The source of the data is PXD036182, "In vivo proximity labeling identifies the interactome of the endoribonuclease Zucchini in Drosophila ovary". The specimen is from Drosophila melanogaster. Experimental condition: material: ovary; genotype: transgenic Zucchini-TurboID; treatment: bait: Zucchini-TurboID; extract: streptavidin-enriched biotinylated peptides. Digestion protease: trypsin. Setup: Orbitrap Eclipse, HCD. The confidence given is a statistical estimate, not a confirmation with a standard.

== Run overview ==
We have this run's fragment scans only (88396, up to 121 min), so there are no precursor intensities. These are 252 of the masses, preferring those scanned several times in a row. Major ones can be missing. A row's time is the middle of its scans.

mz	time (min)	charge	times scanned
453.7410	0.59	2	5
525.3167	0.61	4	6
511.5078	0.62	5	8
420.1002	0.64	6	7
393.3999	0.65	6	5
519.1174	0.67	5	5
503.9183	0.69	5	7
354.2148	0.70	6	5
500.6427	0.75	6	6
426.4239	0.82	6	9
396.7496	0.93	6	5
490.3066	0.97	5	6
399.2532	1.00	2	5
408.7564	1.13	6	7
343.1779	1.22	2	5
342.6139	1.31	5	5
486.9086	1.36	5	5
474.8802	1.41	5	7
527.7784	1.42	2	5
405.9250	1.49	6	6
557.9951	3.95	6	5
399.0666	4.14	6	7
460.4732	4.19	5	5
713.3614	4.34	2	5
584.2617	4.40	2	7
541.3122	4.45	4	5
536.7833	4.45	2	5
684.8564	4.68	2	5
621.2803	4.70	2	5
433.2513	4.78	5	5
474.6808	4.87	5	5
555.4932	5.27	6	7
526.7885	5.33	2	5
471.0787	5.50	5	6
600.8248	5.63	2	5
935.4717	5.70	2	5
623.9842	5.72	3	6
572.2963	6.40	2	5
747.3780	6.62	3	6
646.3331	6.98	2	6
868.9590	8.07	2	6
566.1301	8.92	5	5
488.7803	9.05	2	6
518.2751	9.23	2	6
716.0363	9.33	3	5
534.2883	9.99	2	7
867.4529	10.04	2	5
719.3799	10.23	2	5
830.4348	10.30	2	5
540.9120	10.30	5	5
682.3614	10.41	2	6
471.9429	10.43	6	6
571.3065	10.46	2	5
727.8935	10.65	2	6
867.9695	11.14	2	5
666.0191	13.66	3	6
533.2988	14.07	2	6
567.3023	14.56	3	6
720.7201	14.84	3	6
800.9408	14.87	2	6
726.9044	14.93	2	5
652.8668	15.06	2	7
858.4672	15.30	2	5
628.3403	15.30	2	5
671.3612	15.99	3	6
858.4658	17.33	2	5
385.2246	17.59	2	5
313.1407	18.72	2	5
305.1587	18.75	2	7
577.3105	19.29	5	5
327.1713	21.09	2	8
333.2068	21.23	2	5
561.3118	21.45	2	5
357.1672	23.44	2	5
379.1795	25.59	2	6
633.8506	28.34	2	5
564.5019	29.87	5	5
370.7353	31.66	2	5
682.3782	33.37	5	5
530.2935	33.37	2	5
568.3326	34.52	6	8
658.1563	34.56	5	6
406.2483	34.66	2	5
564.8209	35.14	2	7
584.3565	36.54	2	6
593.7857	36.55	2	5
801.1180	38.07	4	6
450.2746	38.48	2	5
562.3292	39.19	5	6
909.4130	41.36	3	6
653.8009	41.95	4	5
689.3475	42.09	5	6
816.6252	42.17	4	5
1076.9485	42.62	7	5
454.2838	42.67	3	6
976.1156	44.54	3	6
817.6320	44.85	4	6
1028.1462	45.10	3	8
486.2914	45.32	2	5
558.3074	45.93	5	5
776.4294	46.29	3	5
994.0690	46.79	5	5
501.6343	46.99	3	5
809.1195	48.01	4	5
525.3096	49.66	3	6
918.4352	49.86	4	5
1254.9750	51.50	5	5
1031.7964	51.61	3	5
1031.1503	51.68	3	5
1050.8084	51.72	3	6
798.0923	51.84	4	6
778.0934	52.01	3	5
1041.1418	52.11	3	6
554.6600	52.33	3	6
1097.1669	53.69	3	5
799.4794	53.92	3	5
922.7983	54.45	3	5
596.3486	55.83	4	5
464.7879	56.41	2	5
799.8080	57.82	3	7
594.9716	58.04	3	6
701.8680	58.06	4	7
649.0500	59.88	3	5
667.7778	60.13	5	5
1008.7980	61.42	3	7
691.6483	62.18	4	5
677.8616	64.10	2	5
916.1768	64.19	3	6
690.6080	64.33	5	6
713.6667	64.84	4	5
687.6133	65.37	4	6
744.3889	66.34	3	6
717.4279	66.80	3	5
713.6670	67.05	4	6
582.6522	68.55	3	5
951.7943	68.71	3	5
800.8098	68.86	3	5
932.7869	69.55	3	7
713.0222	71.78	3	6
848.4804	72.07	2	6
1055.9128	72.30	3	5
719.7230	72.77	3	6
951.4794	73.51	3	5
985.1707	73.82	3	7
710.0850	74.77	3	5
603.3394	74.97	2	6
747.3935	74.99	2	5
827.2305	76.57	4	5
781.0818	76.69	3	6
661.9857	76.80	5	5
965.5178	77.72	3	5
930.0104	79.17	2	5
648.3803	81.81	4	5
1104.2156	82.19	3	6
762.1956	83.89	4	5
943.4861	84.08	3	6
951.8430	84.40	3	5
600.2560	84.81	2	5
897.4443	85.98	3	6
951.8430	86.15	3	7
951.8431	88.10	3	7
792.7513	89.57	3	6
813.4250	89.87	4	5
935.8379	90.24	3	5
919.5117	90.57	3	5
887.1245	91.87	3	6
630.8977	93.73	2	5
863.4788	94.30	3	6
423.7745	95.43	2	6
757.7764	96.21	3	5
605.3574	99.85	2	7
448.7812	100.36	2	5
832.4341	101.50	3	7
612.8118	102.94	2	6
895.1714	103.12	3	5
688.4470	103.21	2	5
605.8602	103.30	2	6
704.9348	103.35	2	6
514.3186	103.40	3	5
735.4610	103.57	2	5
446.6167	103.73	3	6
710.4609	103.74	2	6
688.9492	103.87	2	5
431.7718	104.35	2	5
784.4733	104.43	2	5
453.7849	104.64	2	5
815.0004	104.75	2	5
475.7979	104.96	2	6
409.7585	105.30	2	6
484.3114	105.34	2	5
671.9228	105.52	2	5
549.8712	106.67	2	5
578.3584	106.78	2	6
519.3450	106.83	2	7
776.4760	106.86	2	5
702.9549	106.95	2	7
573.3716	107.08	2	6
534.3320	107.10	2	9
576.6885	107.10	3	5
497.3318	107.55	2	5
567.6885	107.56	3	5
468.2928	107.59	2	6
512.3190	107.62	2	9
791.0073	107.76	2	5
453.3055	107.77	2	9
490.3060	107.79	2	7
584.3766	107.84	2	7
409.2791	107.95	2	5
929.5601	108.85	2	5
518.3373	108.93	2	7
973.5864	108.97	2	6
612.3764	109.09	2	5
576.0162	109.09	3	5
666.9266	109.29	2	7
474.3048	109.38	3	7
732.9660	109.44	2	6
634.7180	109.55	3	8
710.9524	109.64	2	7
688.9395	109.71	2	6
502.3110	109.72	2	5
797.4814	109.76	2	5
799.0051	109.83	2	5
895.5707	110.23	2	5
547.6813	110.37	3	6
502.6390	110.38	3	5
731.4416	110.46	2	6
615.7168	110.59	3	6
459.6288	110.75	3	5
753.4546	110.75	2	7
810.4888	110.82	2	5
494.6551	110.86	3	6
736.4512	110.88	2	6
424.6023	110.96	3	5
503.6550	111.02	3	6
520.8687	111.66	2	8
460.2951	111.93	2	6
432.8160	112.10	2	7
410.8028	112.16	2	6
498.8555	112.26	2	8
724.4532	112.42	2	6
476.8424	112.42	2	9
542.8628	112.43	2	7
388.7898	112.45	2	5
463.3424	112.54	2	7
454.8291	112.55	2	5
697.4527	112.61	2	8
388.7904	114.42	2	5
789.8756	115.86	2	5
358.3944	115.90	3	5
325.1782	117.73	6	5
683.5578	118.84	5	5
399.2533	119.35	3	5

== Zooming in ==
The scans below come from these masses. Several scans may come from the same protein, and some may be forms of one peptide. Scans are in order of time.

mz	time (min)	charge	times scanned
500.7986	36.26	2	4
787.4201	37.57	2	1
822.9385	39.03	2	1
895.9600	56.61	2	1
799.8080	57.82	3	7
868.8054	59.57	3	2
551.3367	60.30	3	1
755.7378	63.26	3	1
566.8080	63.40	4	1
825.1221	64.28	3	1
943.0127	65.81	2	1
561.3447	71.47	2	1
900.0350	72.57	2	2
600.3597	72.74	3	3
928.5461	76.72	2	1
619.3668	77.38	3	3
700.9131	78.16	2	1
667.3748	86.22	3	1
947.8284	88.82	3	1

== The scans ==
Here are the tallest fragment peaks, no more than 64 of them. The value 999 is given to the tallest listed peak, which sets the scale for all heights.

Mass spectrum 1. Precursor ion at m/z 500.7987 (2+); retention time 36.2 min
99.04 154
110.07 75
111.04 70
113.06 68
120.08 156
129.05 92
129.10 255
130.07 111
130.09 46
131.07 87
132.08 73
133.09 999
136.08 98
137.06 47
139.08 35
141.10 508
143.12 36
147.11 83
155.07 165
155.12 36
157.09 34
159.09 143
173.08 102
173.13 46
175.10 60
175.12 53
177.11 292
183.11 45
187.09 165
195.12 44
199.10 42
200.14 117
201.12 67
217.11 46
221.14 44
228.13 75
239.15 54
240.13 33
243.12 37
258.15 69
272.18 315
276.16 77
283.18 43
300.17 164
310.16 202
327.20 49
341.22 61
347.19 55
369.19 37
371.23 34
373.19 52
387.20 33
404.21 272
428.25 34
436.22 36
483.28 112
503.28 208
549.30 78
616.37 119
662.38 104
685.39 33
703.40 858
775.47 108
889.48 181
Sequence: unassigned

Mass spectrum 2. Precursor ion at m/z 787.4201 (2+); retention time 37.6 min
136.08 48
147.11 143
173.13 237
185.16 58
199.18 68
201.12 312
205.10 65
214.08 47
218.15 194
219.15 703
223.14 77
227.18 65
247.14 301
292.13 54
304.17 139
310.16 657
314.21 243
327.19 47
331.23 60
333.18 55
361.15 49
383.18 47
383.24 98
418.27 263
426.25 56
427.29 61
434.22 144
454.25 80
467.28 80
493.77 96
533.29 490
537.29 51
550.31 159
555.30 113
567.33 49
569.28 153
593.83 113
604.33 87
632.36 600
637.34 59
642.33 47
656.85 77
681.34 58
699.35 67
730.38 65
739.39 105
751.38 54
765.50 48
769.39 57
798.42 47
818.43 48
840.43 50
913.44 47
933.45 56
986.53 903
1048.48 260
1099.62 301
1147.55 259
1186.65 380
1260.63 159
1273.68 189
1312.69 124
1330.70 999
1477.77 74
Sequence: SLILVDDDVAVTGEK (prob. 0.99)
Protein: Large ribosomal subunit protein P1 (RpLP1, P08570)
Ions assigned:
- 533.29: y5
- 201.12: b2
- 1048.48: y10
- 1147.55: y11
- 314.21: b3
- 173.13: a2
- 1260.63: y12
- 434.22: y4
- 147.11: y1
- 604.33: y6
- 427.29: b4
- 933.45: y9
- 333.18: y3
- 818.43: y8

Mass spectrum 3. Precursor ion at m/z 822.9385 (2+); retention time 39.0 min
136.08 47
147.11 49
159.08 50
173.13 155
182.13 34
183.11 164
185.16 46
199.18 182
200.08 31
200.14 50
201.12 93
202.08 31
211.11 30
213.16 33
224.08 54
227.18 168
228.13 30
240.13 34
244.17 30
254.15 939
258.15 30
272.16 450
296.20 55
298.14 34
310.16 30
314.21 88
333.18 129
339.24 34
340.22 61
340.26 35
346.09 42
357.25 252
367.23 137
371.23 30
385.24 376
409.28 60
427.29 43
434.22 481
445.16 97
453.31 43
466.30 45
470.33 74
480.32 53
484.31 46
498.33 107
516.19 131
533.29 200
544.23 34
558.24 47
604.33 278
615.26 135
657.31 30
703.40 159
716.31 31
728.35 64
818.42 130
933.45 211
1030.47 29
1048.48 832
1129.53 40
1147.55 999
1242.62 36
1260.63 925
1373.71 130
Compared with scan 2, the neutral mass is about 71.04 Da heavier. The peaks in common include that scan's y4, y5, y6, y8, y9, y10, y11 and y12. Moved by the same mass: scan 2's b2 to 272.16 (b3 here), b3 to 385.24 (b4 here), b4 to 498.33 (b5 here).
Sequence: ASLILVDDDVAVTGEK (prob. 0.99)
Protein: Large ribosomal subunit protein P1 (RpLP1, P08570)
Ions assigned:
- 1147.55: y11
- 254.15: b3-18
- 1260.63: y12
- 1048.48: y10
- 434.22: y4
- 272.16: b3
- 385.24: b4
- 604.33: y6
- 357.25: a4
- 933.45: y9
- 533.29: y5
- 199.18: internal-LI-28
- 227.18: internal-LI
- 183.11: internal-SL-18
- 703.40: y7
- 173.13: internal-SL-28
- 367.23: b4-18
- 1373.71: y13
- 818.42: y8
- 333.18: y3
- 498.33: b5
- 445.16: internal-VDDD
- 201.12: internal-SL
- 314.21: internal-SLI
- 470.33: a5
- 296.20: internal-SLI-18
- 480.32: b5-18
- 159.08: b2
- 147.11: y1
- 185.16: internal-LV-28
- 427.29: internal-SLIL
- 346.09: internal-DDD
- 1129.53: y11-18
- 1242.62: y12-18
- 340.26: internal-LIL
- 213.16: internal-LV
- 371.23: internal-VAVT
- 244.17: a3
- 258.15: y2-18
- 1030.47: y10-18

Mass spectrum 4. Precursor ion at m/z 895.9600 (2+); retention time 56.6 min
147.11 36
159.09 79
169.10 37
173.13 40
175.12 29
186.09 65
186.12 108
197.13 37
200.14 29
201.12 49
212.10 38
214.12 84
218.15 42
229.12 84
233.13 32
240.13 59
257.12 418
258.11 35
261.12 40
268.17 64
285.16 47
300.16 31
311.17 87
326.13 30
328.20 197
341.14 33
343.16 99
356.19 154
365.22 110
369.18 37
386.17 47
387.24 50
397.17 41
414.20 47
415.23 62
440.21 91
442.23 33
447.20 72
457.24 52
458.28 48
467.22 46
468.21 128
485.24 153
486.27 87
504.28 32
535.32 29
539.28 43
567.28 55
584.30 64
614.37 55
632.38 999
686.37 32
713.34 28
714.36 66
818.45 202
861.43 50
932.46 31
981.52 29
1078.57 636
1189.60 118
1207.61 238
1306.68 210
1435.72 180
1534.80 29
Sequence: AANVEVEPYWPGLFAK (prob. 0.99)
Protein: Large ribosomal subunit protein P1 (RpLP1, P08570)
Ions assigned:
- 632.38: y6
- 1078.57: y9
- 257.12: b3
- 1207.61: y10
- 1306.68: y11
- 818.45: y7
- 328.20: a4
- 1435.72: y12
- 356.19: b4
- 485.24: b5
- 468.21: b5-17
- 1189.60: y10-18
- 365.22: y3
- 186.12: internal-NV-28
- 343.16: internal-NVE
- 486.27: internal-PGLFA
- 214.12: internal-NV
- 229.12: internal-VE
- 159.09: imm(W)
- 447.20: internal-PYW
- 714.36: internal-PYWPGL
- 186.09: internal-AN
- 268.17: internal-PGL
- 584.30: b6
- 415.23: internal-PGLF
- 567.28: b6-17
- 457.24: a5
- 201.12: y2-17
- 414.20: internal-ANVE
- 285.16: internal-ANV
- 467.22: b5-18
- 218.15: y2
- 261.12: internal-PY
- 147.11: y1
- 442.23: internal-NVEV
- 233.13: internal-PY-28
- 981.52: y8
- 1534.80: y13
- 535.32: y5
- 200.14: y2-18
- 713.34: b7

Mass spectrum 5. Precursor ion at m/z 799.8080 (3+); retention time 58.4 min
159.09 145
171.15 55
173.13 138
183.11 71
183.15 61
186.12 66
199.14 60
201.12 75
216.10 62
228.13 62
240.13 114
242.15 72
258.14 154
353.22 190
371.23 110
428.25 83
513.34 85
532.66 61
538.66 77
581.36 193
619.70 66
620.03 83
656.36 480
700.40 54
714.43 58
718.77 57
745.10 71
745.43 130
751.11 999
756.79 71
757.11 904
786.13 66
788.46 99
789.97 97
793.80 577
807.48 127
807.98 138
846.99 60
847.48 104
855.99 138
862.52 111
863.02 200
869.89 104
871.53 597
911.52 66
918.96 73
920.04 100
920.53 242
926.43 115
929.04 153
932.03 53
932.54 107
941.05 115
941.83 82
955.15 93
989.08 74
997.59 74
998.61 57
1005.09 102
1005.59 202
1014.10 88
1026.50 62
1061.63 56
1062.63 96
Sequence: no confident match

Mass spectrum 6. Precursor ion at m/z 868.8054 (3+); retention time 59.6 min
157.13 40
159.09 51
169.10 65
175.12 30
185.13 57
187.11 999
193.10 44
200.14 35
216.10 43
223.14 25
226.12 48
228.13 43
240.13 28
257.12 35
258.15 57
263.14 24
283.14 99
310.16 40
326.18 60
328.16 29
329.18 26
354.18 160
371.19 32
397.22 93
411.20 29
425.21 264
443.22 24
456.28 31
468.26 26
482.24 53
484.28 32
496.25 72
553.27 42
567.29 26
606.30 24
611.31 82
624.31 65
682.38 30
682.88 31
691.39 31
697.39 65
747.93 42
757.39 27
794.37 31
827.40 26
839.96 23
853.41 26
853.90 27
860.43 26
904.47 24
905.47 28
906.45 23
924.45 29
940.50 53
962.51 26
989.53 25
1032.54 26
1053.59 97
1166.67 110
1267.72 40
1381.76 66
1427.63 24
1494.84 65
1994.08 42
Sequence: ALEGINVKDLITNIGSGVGAAPAGGAAPA (prob. 0.99)
Protein: Large ribosomal subunit protein P1 (RpLP1, P08570)
Ions assigned:
- 187.11: y2
- 425.21: internal-PAGGAA
- 354.18: internal-PAGGA
- 1166.67: b11
- 283.14: internal-PAGG
- 1053.59: b10
- 611.31: y8
- 1381.76: b13
- 169.10: y2-18
- 1494.84: b14
- 697.39: b7
- 185.13: b2
- 258.15: y3
- 940.50: b9
- 226.12: internal-PAG
- 216.10: internal-TN
- 228.13: internal-IN
- 1994.08: b21
- 747.93: b14^2+
- 1267.72: b12
- 157.13: a2
- 200.14: internal-IN-28
- 257.12: internal-AGGA
- 371.19: b4
- 484.28: b5
- 682.88: b13-17^2+
- 456.28: a5
- 691.39: b13^2+
- 682.38: b13-18^2+
- 240.13: y3-18
- 329.18: y4
- 443.22: y6
- 839.96: b17-17^2+

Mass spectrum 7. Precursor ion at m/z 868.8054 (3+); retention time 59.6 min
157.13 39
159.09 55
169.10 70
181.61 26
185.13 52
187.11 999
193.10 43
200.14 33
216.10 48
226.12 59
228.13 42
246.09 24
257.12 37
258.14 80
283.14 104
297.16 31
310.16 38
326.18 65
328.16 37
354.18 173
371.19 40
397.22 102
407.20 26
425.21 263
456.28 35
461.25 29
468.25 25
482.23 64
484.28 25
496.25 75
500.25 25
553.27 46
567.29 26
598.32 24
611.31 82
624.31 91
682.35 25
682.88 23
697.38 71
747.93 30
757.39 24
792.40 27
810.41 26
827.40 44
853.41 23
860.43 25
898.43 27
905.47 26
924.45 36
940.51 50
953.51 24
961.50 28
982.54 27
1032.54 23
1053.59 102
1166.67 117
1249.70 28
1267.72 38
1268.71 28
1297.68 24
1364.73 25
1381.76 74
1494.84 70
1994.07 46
The same precursor as scan 6 and at about the same time. Shared peaks include scan 6's b12, b13, b14, b14^2+, b21, y2, y3 and y8.
Sequence: ALEGINVKDLITNIGSGVGAAPAGGAAPA (prob. 0.99)
Protein: Large ribosomal subunit protein P1 (RpLP1, P08570)
Ions assigned:
- 187.11: y2
- 425.21: internal-PAGGAA
- 354.18: internal-PAGGA
- 1166.67: b11
- 283.14: internal-PAGG
- 1053.59: b10
- 611.31: y8
- 258.14: y3
- 1381.76: b13
- 697.38: b7
- 1494.84: b14
- 169.10: y2-18
- 226.12: internal-PAG
- 185.13: b2
- 940.51: b9
- 216.10: internal-TN
- 1994.07: b21
- 228.13: internal-IN
- 371.19: b4
- 157.13: a2
- 1267.72: b12
- 257.12: internal-AGGA
- 456.28: a5
- 200.14: internal-IN-28
- 297.16: internal-GAAP
- 747.93: b14^2+
- 1249.70: b12-18
- 810.41: y11
- 1364.73: b13-17
- 682.35: y9
- 484.28: b5
- 598.32: b6
- 953.51: b20-17^2+
- 682.88: b13-17^2+

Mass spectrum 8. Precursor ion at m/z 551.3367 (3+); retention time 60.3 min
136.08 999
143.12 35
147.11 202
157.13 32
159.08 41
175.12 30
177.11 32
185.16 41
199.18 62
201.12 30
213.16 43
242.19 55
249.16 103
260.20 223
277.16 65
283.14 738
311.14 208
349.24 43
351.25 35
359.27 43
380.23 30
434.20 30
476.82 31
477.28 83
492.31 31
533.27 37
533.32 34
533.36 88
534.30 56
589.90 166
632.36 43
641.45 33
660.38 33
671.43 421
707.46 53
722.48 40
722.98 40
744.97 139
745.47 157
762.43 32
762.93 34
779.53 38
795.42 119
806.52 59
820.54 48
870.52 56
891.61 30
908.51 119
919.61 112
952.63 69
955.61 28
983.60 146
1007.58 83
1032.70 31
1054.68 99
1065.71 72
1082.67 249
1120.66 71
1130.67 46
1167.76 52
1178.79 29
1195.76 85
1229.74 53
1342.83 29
Sequence: YFYLINRPILVLK (prob. 0.99)
Protein: Protein singed (sn, Q24524)
Ions assigned:
- 136.08: imm(Y)
- 283.14: a2
- 671.43: y11^2+
- 260.20: y2
- 311.14: b2
- 147.11: y1
- 589.90: y10^2+
- 745.47: y12^2+ isotope
- 744.97: y12^2+
- 249.16: internal-YL-28
- 533.36: y9^2+
- 1065.71: y9
- 952.63: y8
- 277.16: internal-YL
- 242.19: y2-18
- 359.27: y3
- 213.16: internal-LV
- 185.16: internal-LV-28
- 476.82: y8^2+
- 1178.79: y10

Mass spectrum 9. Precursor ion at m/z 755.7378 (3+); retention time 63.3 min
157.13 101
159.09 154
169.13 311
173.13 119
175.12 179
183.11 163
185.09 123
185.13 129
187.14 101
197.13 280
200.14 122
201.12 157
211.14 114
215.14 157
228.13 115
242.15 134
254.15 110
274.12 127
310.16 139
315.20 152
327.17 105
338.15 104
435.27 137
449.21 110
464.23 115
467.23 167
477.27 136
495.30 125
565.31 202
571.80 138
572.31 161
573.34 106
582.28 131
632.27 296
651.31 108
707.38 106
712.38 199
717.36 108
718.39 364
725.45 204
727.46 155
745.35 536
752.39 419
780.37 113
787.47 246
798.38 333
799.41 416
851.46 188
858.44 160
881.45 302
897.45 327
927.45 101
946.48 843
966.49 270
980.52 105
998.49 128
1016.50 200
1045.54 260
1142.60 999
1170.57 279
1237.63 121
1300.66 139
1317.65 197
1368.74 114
Sequence: KFVKPFTVFGFDVFQAGTTK as its M+1 isotope (prob. 0.85)
Protein: RH47216p (CG10220, A1Z9W2)
Ions assigned:
- 752.39: y7
- 881.45: y16^2+
- 1170.57: y11
- 966.49: y9
- 1317.65: y12
- 851.46: y8
- 477.27: y5
- 707.38: b12^2+

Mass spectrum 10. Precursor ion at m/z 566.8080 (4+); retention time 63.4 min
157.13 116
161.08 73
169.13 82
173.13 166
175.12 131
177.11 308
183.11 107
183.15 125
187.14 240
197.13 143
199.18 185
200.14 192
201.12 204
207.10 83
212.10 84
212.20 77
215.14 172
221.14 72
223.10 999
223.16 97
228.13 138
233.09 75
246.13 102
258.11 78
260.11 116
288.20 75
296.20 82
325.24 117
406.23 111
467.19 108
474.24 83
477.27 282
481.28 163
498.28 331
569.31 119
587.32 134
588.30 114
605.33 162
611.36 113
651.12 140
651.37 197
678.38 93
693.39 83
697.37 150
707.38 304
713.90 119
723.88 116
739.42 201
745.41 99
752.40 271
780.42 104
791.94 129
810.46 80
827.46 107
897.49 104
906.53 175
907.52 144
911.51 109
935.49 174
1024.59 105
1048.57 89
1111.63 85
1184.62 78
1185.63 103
Sequence: KFVKPFTVFGFDVFQAGTTK (prob. 0.90)
Protein: RH47216p (CG10220, A1Z9W2)
Ions assigned:
- 707.38: b12^2+
- 477.27: y5
- 752.40: y7
- 605.33: y6
- 587.32: y6-18
- 588.30: y6-17
- 406.23: y4

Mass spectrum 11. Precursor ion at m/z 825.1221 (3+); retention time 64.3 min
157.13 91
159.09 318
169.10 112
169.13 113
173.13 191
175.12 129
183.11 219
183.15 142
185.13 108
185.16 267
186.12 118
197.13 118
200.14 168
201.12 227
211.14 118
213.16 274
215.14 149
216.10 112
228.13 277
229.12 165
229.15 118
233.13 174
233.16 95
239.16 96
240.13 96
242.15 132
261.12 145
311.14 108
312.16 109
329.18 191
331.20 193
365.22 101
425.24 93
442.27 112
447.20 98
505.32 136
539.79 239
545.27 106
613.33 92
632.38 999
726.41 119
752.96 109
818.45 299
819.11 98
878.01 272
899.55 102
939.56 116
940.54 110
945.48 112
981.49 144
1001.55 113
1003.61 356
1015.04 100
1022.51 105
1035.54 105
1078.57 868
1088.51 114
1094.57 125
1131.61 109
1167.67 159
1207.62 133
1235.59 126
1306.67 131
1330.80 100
Relative to scan 4, this peptide measures about 682.44 Da heavier. Recurring here: that scan's y3, y6, y7, y9, y10 and y11. Shifted by that mass: that scan's b3 to 939.56 (b9 here), b5 to 1167.67 (b11 here).
Sequence: INTILKAANVEVEPYWPGLFAK (prob. 0.90)
Protein: Large ribosomal subunit protein P1 (RpLP1, P08570)
Ions assigned:
- 632.38: y6
- 1078.57: y9
- 159.09: imm(W)
- 818.45: y7
- 228.13: b2
- 539.79: y9^2+
- 201.12: y2-17
- 183.11: y3^2+
- 329.18: b3
- 233.13: internal-PY-28
- 200.14: a2
- 229.12: internal-VE
- 1167.67: b11
- 215.14: internal-TI
- 261.12: internal-PY
- 1207.62: y10
- 1306.67: y11
- 197.13: internal-TI-18
- 939.56: b9
- 442.27: b4
- 216.10: internal-NT
- 312.16: b3-17
- 365.22: y3
- 819.11: parent-18^3+
- 447.20: internal-PYW
- 425.24: b4-17

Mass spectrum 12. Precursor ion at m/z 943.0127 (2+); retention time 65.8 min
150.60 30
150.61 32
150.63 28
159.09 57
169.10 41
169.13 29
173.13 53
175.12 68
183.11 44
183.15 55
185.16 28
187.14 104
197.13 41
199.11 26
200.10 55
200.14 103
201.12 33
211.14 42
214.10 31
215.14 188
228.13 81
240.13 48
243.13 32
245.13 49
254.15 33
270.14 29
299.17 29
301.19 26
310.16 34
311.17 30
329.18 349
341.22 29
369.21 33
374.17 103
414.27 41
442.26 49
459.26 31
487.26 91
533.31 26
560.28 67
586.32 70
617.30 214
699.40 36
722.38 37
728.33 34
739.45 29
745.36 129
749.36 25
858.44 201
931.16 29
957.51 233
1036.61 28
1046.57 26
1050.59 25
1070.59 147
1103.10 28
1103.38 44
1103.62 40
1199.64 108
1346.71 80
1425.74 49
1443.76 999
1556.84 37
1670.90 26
Sequence: TLNLPFEIVIQGPSSNR (prob. 0.99)
Protein: AT11423p (Dmel\CG14834, Q9VS52)
Ions assigned:
- 1443.76: y13
- 329.18: b3
- 957.51: y9
- 617.30: y6
- 858.44: y8
- 215.14: b2
- 1070.59: y10
- 745.36: y7
- 1199.64: y11
- 187.14: a2
- 374.17: internal-PFE
- 200.14: internal-LN-28
- 487.26: internal-LPFE
- 228.13: internal-LN
- 1346.71: y12
- 586.32: internal-PFEIV
- 175.12: y1
- 560.28: y5
- 183.15: internal-LP-28
- 442.26: b4
- 1425.74: y13-18
- 245.13: internal-PF
- 211.14: internal-LP
- 414.27: a4
- 197.13: b2-18
- 722.38: y13^2+
- 1556.84: y14
- 699.40: internal-PFEIVI
- 728.33: y7-17
- 243.13: internal-EI
- 311.17: b3-18
- 341.22: internal-LNL
- 299.17: internal-IQG
- 1670.90: y15
- 301.19: a3

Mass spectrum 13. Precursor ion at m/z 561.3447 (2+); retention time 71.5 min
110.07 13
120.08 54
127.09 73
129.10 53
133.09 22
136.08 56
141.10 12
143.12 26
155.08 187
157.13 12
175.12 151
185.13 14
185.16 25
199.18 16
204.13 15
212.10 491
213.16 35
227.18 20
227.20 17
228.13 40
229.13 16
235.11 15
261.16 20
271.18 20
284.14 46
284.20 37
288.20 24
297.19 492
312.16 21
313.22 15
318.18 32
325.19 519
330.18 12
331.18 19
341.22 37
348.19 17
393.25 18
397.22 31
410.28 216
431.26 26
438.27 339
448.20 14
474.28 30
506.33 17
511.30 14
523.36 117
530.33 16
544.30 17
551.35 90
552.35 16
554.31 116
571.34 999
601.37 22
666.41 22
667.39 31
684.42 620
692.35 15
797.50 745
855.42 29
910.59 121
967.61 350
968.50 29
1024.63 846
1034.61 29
Sequence: PGGLLLPWLR (prob. 0.99)
Protein: AT11423p (Dmel\CG14834, Q9VS52)
Ions assigned:
- 571.34: y4
- 1024.63: y9
- 797.50: y6
- 684.42: y5
- 325.19: b4
- 297.19: a4
- 212.10: b3
- 967.61: y8
- 438.27: b5
- 410.28: a5
- 155.08: b2
- 175.12: y1
- 910.59: y7
- 523.36: a6
- 554.31: y4-17
- 551.35: b6
- 127.09: a2
- 284.14: internal-PW
- 228.13: internal-GGL
- 341.22: internal-GGLL
- 284.20: internal-GLL
- 397.22: internal-LPW
- 667.39: y5-17
- 474.28: y3
- 288.20: y2
- 271.18: y2-17
- 227.18: internal-LL
- 199.18: internal-LL-28

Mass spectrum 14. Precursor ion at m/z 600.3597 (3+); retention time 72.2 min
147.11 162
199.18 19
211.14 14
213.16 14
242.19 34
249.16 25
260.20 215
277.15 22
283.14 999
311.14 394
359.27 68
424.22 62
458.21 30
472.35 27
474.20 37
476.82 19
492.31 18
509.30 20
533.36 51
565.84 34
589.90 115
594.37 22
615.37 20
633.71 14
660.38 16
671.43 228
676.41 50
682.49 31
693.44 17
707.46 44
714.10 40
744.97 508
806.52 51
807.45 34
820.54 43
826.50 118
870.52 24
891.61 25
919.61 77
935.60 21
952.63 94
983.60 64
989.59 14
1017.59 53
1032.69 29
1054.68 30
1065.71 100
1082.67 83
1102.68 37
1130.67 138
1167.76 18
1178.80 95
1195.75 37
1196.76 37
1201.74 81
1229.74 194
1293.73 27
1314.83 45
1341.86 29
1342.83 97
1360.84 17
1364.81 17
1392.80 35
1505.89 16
Relative to scan 8, the neutral mass is about 147.07 Da heavier. Shared peaks include scan 8's y8, y8^2+, y9, y9^2+, y10, y10^2+, y11^2+ and y12^2+. Moved by the same mass: that scan's b2 to 458.21 (b3 here).
Sequence: FYFYLINRPILVLK (prob. 0.99)
Protein: Protein singed (sn, Q24524)
Ions assigned:
- 283.14: a2
- 744.97: y12^2+
- 311.14: b2
- 671.43: y11^2+
- 260.20: y2
- 147.11: y1
- 826.50: y13^2+
- 589.90: y10^2+
- 1065.71: y9
- 1178.80: y10
- 952.63: y8
- 359.27: y3
- 424.22: internal-FYL
- 533.36: y9^2+
- 474.20: internal-YFY
- 242.19: y2-18
- 682.49: y6
- 458.21: b3
- 1341.86: y11
- 472.35: y4
- 249.16: internal-YL-28
- 277.15: internal-YL
- 935.60: y8-17
- 476.82: y8^2+
- 211.14: internal-PI
- 213.16: internal-LV

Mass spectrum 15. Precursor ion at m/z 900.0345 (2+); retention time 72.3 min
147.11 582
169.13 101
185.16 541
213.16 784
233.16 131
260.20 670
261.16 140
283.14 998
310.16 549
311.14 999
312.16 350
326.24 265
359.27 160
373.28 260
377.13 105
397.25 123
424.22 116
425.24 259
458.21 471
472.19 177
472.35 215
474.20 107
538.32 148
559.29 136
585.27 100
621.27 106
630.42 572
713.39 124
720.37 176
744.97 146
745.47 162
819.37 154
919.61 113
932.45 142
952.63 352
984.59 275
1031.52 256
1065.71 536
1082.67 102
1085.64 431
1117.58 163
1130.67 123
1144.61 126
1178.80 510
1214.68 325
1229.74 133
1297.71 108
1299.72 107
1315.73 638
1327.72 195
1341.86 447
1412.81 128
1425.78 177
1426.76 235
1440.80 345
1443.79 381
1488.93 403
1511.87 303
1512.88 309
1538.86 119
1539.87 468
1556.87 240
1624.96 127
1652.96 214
The same neutral mass as scan 14, in a different charge state and at about the same time. Shared peaks include that scan's y2, y3, y4, y8, y9, y10, y11 and y12^2+.
Sequence: FYFYLINRPILVLK (prob. 0.99)
Protein: Protein singed (sn, Q24524)
Ions assigned:
- 311.14: b2
- 283.14: a2
- 213.16: internal-LV
- 260.20: y2
- 147.11: y1
- 185.16: internal-LV-28
- 1065.71: y9
- 1178.80: y10
- 458.21: b3
- 1539.87: b12
- 1341.86: y11
- 1488.93: y12
- 952.63: y8
- 1440.80: b11
- 1512.88: a12 isotope
- 1511.87: a12
- 326.24: internal-ILV
- 472.35: y4
- 1652.96: b13
- 1327.72: b10
- 1117.58: b8
- 745.47: y12^2+ isotope
- 359.27: y3
- 744.97: y12^2+
- 559.29: b8^2+
- 1412.81: a11
- 1624.96: a13
- 424.22: internal-FYL
- 1299.72: a10
- 474.20: internal-YFY
- 621.27: b4

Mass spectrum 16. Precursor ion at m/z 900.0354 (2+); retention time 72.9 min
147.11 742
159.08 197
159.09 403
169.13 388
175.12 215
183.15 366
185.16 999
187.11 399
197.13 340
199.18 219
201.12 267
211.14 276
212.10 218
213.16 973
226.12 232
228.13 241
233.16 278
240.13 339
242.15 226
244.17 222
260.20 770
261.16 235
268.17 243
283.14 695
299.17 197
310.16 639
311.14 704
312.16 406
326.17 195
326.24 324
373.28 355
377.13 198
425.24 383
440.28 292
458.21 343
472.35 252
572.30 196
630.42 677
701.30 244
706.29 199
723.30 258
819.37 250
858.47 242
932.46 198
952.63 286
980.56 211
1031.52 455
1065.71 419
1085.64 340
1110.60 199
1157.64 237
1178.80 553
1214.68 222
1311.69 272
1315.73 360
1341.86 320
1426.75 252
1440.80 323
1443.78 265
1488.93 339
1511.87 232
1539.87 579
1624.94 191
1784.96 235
The same neutral mass as scan 14, in a different charge state. Recurring here: scan 14's b3, y1, y2, y4, y8, y9, y10 and y11.
Sequence: FYFYLINRPILVLK (prob. 0.99)
Protein: Protein singed (sn, Q24524)
Ions assigned:
- 260.20: y2
- 147.11: y1
- 311.14: b2
- 283.14: a2
- 1539.87: b12
- 1178.80: y10
- 1065.71: y9
- 458.21: b3
- 1488.93: y12
- 326.24: internal-ILV
- 1440.80: b11
- 1341.86: y11
- 952.63: y8
- 472.35: y4
- 1511.87: a12

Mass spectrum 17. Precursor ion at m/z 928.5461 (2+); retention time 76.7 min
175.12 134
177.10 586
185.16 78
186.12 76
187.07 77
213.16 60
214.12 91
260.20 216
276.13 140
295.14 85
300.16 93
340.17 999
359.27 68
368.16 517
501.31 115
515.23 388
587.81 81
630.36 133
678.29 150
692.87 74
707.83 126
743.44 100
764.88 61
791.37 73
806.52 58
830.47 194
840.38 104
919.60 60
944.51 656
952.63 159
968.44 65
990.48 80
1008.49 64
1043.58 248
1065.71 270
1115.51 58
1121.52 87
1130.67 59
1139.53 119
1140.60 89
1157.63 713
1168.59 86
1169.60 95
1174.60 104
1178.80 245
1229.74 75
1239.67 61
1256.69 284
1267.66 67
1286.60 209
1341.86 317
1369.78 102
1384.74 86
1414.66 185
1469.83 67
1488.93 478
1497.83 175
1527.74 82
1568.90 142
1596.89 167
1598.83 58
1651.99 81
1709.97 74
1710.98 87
Against scan 14, this peptide measures about 57.02 Da heavier. Shared peaks include scan 14's y2, y3, y8, y9, y10 and y11. Moved by the same mass: that scan's b2 to 368.16, b3 to 515.23.
Sequence: [Carbamidomethyl]-FYFYLINRPILVLK (prob. 0.80)
Protein: Protein singed (sn, Q24524), if the peptide is right
Ions assigned:
- 340.17: a2
- 177.10: a1
- 368.16: b2
- 1488.93: y12
- 515.23: b3
- 1341.86: y11
- 1065.71: y9
- 1178.80: y10
- 260.20: y2
- 1497.83: b11
- 1596.89: b12
- 952.63: y8
- 678.29: b4
- 1568.90: a12
- 1174.60: b8
- 1710.98: b13 isotope
- 1384.74: b10
- 1651.99: y13
- 587.81: b8^2+
- 185.16: internal-LV-28
- 692.87: b10^2+
- 1709.97: b13
- 791.37: b5
- 359.27: y3
- 1469.83: a11
- 213.16: internal-LV

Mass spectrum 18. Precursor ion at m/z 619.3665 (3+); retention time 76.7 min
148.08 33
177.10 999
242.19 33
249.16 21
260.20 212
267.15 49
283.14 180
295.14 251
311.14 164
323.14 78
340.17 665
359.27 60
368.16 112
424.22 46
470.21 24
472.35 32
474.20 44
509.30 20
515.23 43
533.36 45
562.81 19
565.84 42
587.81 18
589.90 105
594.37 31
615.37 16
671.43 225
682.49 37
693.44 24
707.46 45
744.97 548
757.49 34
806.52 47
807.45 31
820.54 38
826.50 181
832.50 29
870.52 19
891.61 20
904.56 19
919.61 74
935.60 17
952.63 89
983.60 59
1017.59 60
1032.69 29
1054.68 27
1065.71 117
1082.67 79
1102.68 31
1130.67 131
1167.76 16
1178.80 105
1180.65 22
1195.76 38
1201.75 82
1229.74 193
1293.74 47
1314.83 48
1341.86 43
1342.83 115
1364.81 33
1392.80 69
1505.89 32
Against scan 14, the neutral mass is about 57.02 Da heavier. Shared peaks include scan 14's y9, y9^2+, y10, y10^2+, y11, y11^2+, y12^2+ and y13^2+. Shifted by that mass: that scan's b2 to 368.16, b3 to 515.23.
Sequence: [Carbamidomethyl]-FYFYLINRPILVLK (prob. 0.85)
Protein: Protein singed (sn, Q24524)
Ions assigned:
- 177.10: a1
- 340.17: a2
- 744.97: y12^2+
- 671.43: y11^2+
- 260.20: y2
- 826.50: y13^2+
- 283.14: internal-YF-28
- 311.14: internal-YF
- 1065.71: y9
- 368.16: b2
- 589.90: y10^2+
- 1178.80: y10
- 952.63: y8
- 359.27: y3
- 424.22: internal-FYL
- 533.36: y9^2+
- 474.20: internal-YFY
- 515.23: b3
- 1341.86: y11
- 682.49: y6
- 242.19: y2-18
- 472.35: y4
- 587.81: b8^2+
- 935.60: y8-17

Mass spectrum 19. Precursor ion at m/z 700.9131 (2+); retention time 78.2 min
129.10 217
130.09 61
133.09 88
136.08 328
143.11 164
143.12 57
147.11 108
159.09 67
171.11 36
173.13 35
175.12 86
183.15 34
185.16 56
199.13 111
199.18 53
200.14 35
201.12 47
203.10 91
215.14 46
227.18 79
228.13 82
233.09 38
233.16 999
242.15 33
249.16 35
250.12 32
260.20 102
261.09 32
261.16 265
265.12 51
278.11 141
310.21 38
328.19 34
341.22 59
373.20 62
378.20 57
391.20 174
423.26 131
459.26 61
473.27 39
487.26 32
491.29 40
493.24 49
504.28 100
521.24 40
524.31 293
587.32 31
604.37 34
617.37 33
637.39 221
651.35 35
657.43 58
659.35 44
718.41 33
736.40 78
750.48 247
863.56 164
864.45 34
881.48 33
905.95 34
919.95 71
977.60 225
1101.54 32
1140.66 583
Sequence: FIYNLLITYLK (prob. 0.99)
Protein: protein-tyrosine-phosphatase (Pez, Q9V3V3)
Ions assigned:
- 233.16: a2
- 1140.66: y9
- 136.08: imm(Y)
- 524.31: y4
- 261.16: b2
- 750.48: y6
- 977.60: y8
- 637.39: y5
- 129.10: y1-18
- 391.20: internal-IYN
- 863.56: y7
- 278.11: internal-YN
- 423.26: y3
- 147.11: y1
- 260.20: y2
- 504.28: internal-IYNL
- 228.13: internal-NL
- 227.18: internal-LL
- 130.09: y1-17
- 341.22: internal-NLL
- 378.20: internal-ITY
- 199.18: internal-LL-28
- 265.12: internal-TY
- 215.14: internal-IT
- 491.29: internal-LITY
- 521.24: b4-17
- 200.14: internal-NL-28
- 651.35: b5
- 250.12: internal-YN-28

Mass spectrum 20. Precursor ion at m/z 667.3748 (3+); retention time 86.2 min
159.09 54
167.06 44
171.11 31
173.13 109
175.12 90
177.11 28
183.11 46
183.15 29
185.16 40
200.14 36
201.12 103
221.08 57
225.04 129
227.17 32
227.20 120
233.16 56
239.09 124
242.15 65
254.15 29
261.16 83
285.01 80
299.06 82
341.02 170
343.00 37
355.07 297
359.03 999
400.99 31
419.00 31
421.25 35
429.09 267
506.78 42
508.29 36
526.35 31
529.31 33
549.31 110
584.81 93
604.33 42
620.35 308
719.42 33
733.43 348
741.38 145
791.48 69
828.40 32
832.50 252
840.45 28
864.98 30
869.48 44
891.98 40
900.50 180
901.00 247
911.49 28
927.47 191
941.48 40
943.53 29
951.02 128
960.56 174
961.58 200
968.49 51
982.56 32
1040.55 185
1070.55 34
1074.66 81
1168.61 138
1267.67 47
Sequence: VTATRPDWLQVLAQFVR (prob. 0.99)
Protein: LD36178p (gig, Q7K0T0)
Ions assigned:
- 733.43: y6
- 620.35: y5
- 832.50: y7
- 901.00: y15^2+ isotope
- 927.47: b8
- 1040.55: b9
- 900.50: y15^2+
- 960.56: y8
- 741.38: b7
- 1168.61: b10
- 951.02: y16^2+
- 549.31: y4
- 173.13: a2
- 201.12: b2
- 584.81: b10^2+
- 175.12: y1
- 242.15: internal-LQ
- 159.09: imm(W)
- 1267.67: b11
- 183.11: b2-18
- 891.98: y15-17^2+
- 421.25: y3
- 529.31: b5
- 864.98: y14^2+
- 943.53: y8-17
- 254.15: b3-18

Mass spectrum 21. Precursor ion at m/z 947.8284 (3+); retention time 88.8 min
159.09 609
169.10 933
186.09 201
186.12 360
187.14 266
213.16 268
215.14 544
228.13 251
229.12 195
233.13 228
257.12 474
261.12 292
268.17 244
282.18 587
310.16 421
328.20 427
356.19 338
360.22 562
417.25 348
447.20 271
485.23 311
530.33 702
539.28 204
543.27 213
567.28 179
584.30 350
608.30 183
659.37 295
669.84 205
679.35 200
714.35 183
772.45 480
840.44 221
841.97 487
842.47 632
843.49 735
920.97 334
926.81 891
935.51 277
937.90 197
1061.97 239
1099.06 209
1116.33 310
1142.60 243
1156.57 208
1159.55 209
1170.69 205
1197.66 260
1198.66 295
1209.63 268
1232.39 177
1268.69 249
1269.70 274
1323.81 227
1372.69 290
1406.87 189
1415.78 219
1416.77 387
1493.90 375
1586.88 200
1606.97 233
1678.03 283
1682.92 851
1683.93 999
Against scan 4, the neutral mass is about 1050.56 Da heavier. Recurring here: that scan's b3, b4, b5 and b6. Moved by the same mass: that scan's y1 to 1197.66 (y9 here), y2 to 1268.69 (y10 here), y3 to 1415.78 (y11 here), y6 to 1682.92 (y14 here).
Sequence: AANVEVEPYWPGLFAK[Biotin]ALEGINVK (prob. 0.90)
Protein: Large ribosomal subunit protein P1 (RpLP1, P08570)
Ions assigned:
- 1683.93: y14 isotope
- 1682.92: y14
- 843.49: y8
- 530.33: y5
- 842.47: y14^2+ isotope
- 159.09: imm(W)
- 360.22: y3
- 841.97: y14^2+
- 772.45: y7
- 257.12: b3
- 328.20: a4
- 584.30: b6
- 356.19: b4
- 485.23: b5
- 1198.66: y9 isotope
- 659.37: y6
- 1269.70: y10 isotope
- 447.20: internal-PYW
- 1197.66: y9
- 1268.69: y10
- 268.17: internal-PGL
- 840.44: internal-PGLFAK[Biotin]
- 1415.78: y11
- 1159.55: b10
- 1156.57: b19^2+
- 567.28: b6-17

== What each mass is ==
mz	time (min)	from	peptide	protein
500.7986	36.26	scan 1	unknown	-
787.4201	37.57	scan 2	SLILVDDDVAVTGEK	RpLP1
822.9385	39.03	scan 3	ASLILVDDDVAVTGEK	RpLP1
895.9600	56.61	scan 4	AANVEVEPYWPGLFAK	RpLP1
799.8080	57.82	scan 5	unknown	-
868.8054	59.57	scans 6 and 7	ALEGINVKDLITNIGSGVGAAPAGGAAPA	RpLP1
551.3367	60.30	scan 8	YFYLINRPILVLK	sn
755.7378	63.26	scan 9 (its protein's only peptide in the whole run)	KFVKPFTVFGFDVFQAGTTK as its M+1 isotope	RH47216p (A1Z9W2) (rests on one peptide)
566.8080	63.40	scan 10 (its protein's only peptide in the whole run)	KFVKPFTVFGFDVFQAGTTK	RH47216p (A1Z9W2) (rests on one peptide)
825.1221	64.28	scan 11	INTILKAANVEVEPYWPGLFAK	RpLP1
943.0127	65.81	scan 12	TLNLPFEIVIQGPSSNR	AT11423p (Q9VS52)
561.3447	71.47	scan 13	PGGLLLPWLR	AT11423p (Q9VS52)
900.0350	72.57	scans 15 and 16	FYFYLINRPILVLK	sn
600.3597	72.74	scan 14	FYFYLINRPILVLK	sn
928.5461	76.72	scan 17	[Carbamidomethyl]-FYFYLINRPILVLK (uncertain)	sn, if the peptide is right
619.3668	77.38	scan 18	[Carbamidomethyl]-FYFYLINRPILVLK	sn
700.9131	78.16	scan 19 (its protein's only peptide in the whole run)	FIYNLLITYLK	Pez (rests on one peptide)
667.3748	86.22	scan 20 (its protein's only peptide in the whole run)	VTATRPDWLQVLAQFVR	gig (rests on one peptide)
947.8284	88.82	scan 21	AANVEVEPYWPGLFAK[Biotin]ALEGINVK	RpLP1

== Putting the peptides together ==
- Scans 2, 3, 4, 6, 7, 11 and 21: 6 peptides of Large ribosomal subunit protein P1 (RpLP1, P08570). These scans cover residues 12-78 of its 112 residues.
- Scans 8, 14, 15, 16 and 18: 2 peptides of Protein singed (sn, Q24524). These scans cover residues 392-405 of its 512 residues. Scan 17 may belong here too.
- Scans 12 and 13: 2 peptides of AT11423p (Dmel\CG14834, Q9VS52). These scans cover residues 104-120 and 384-393 of its 407 residues.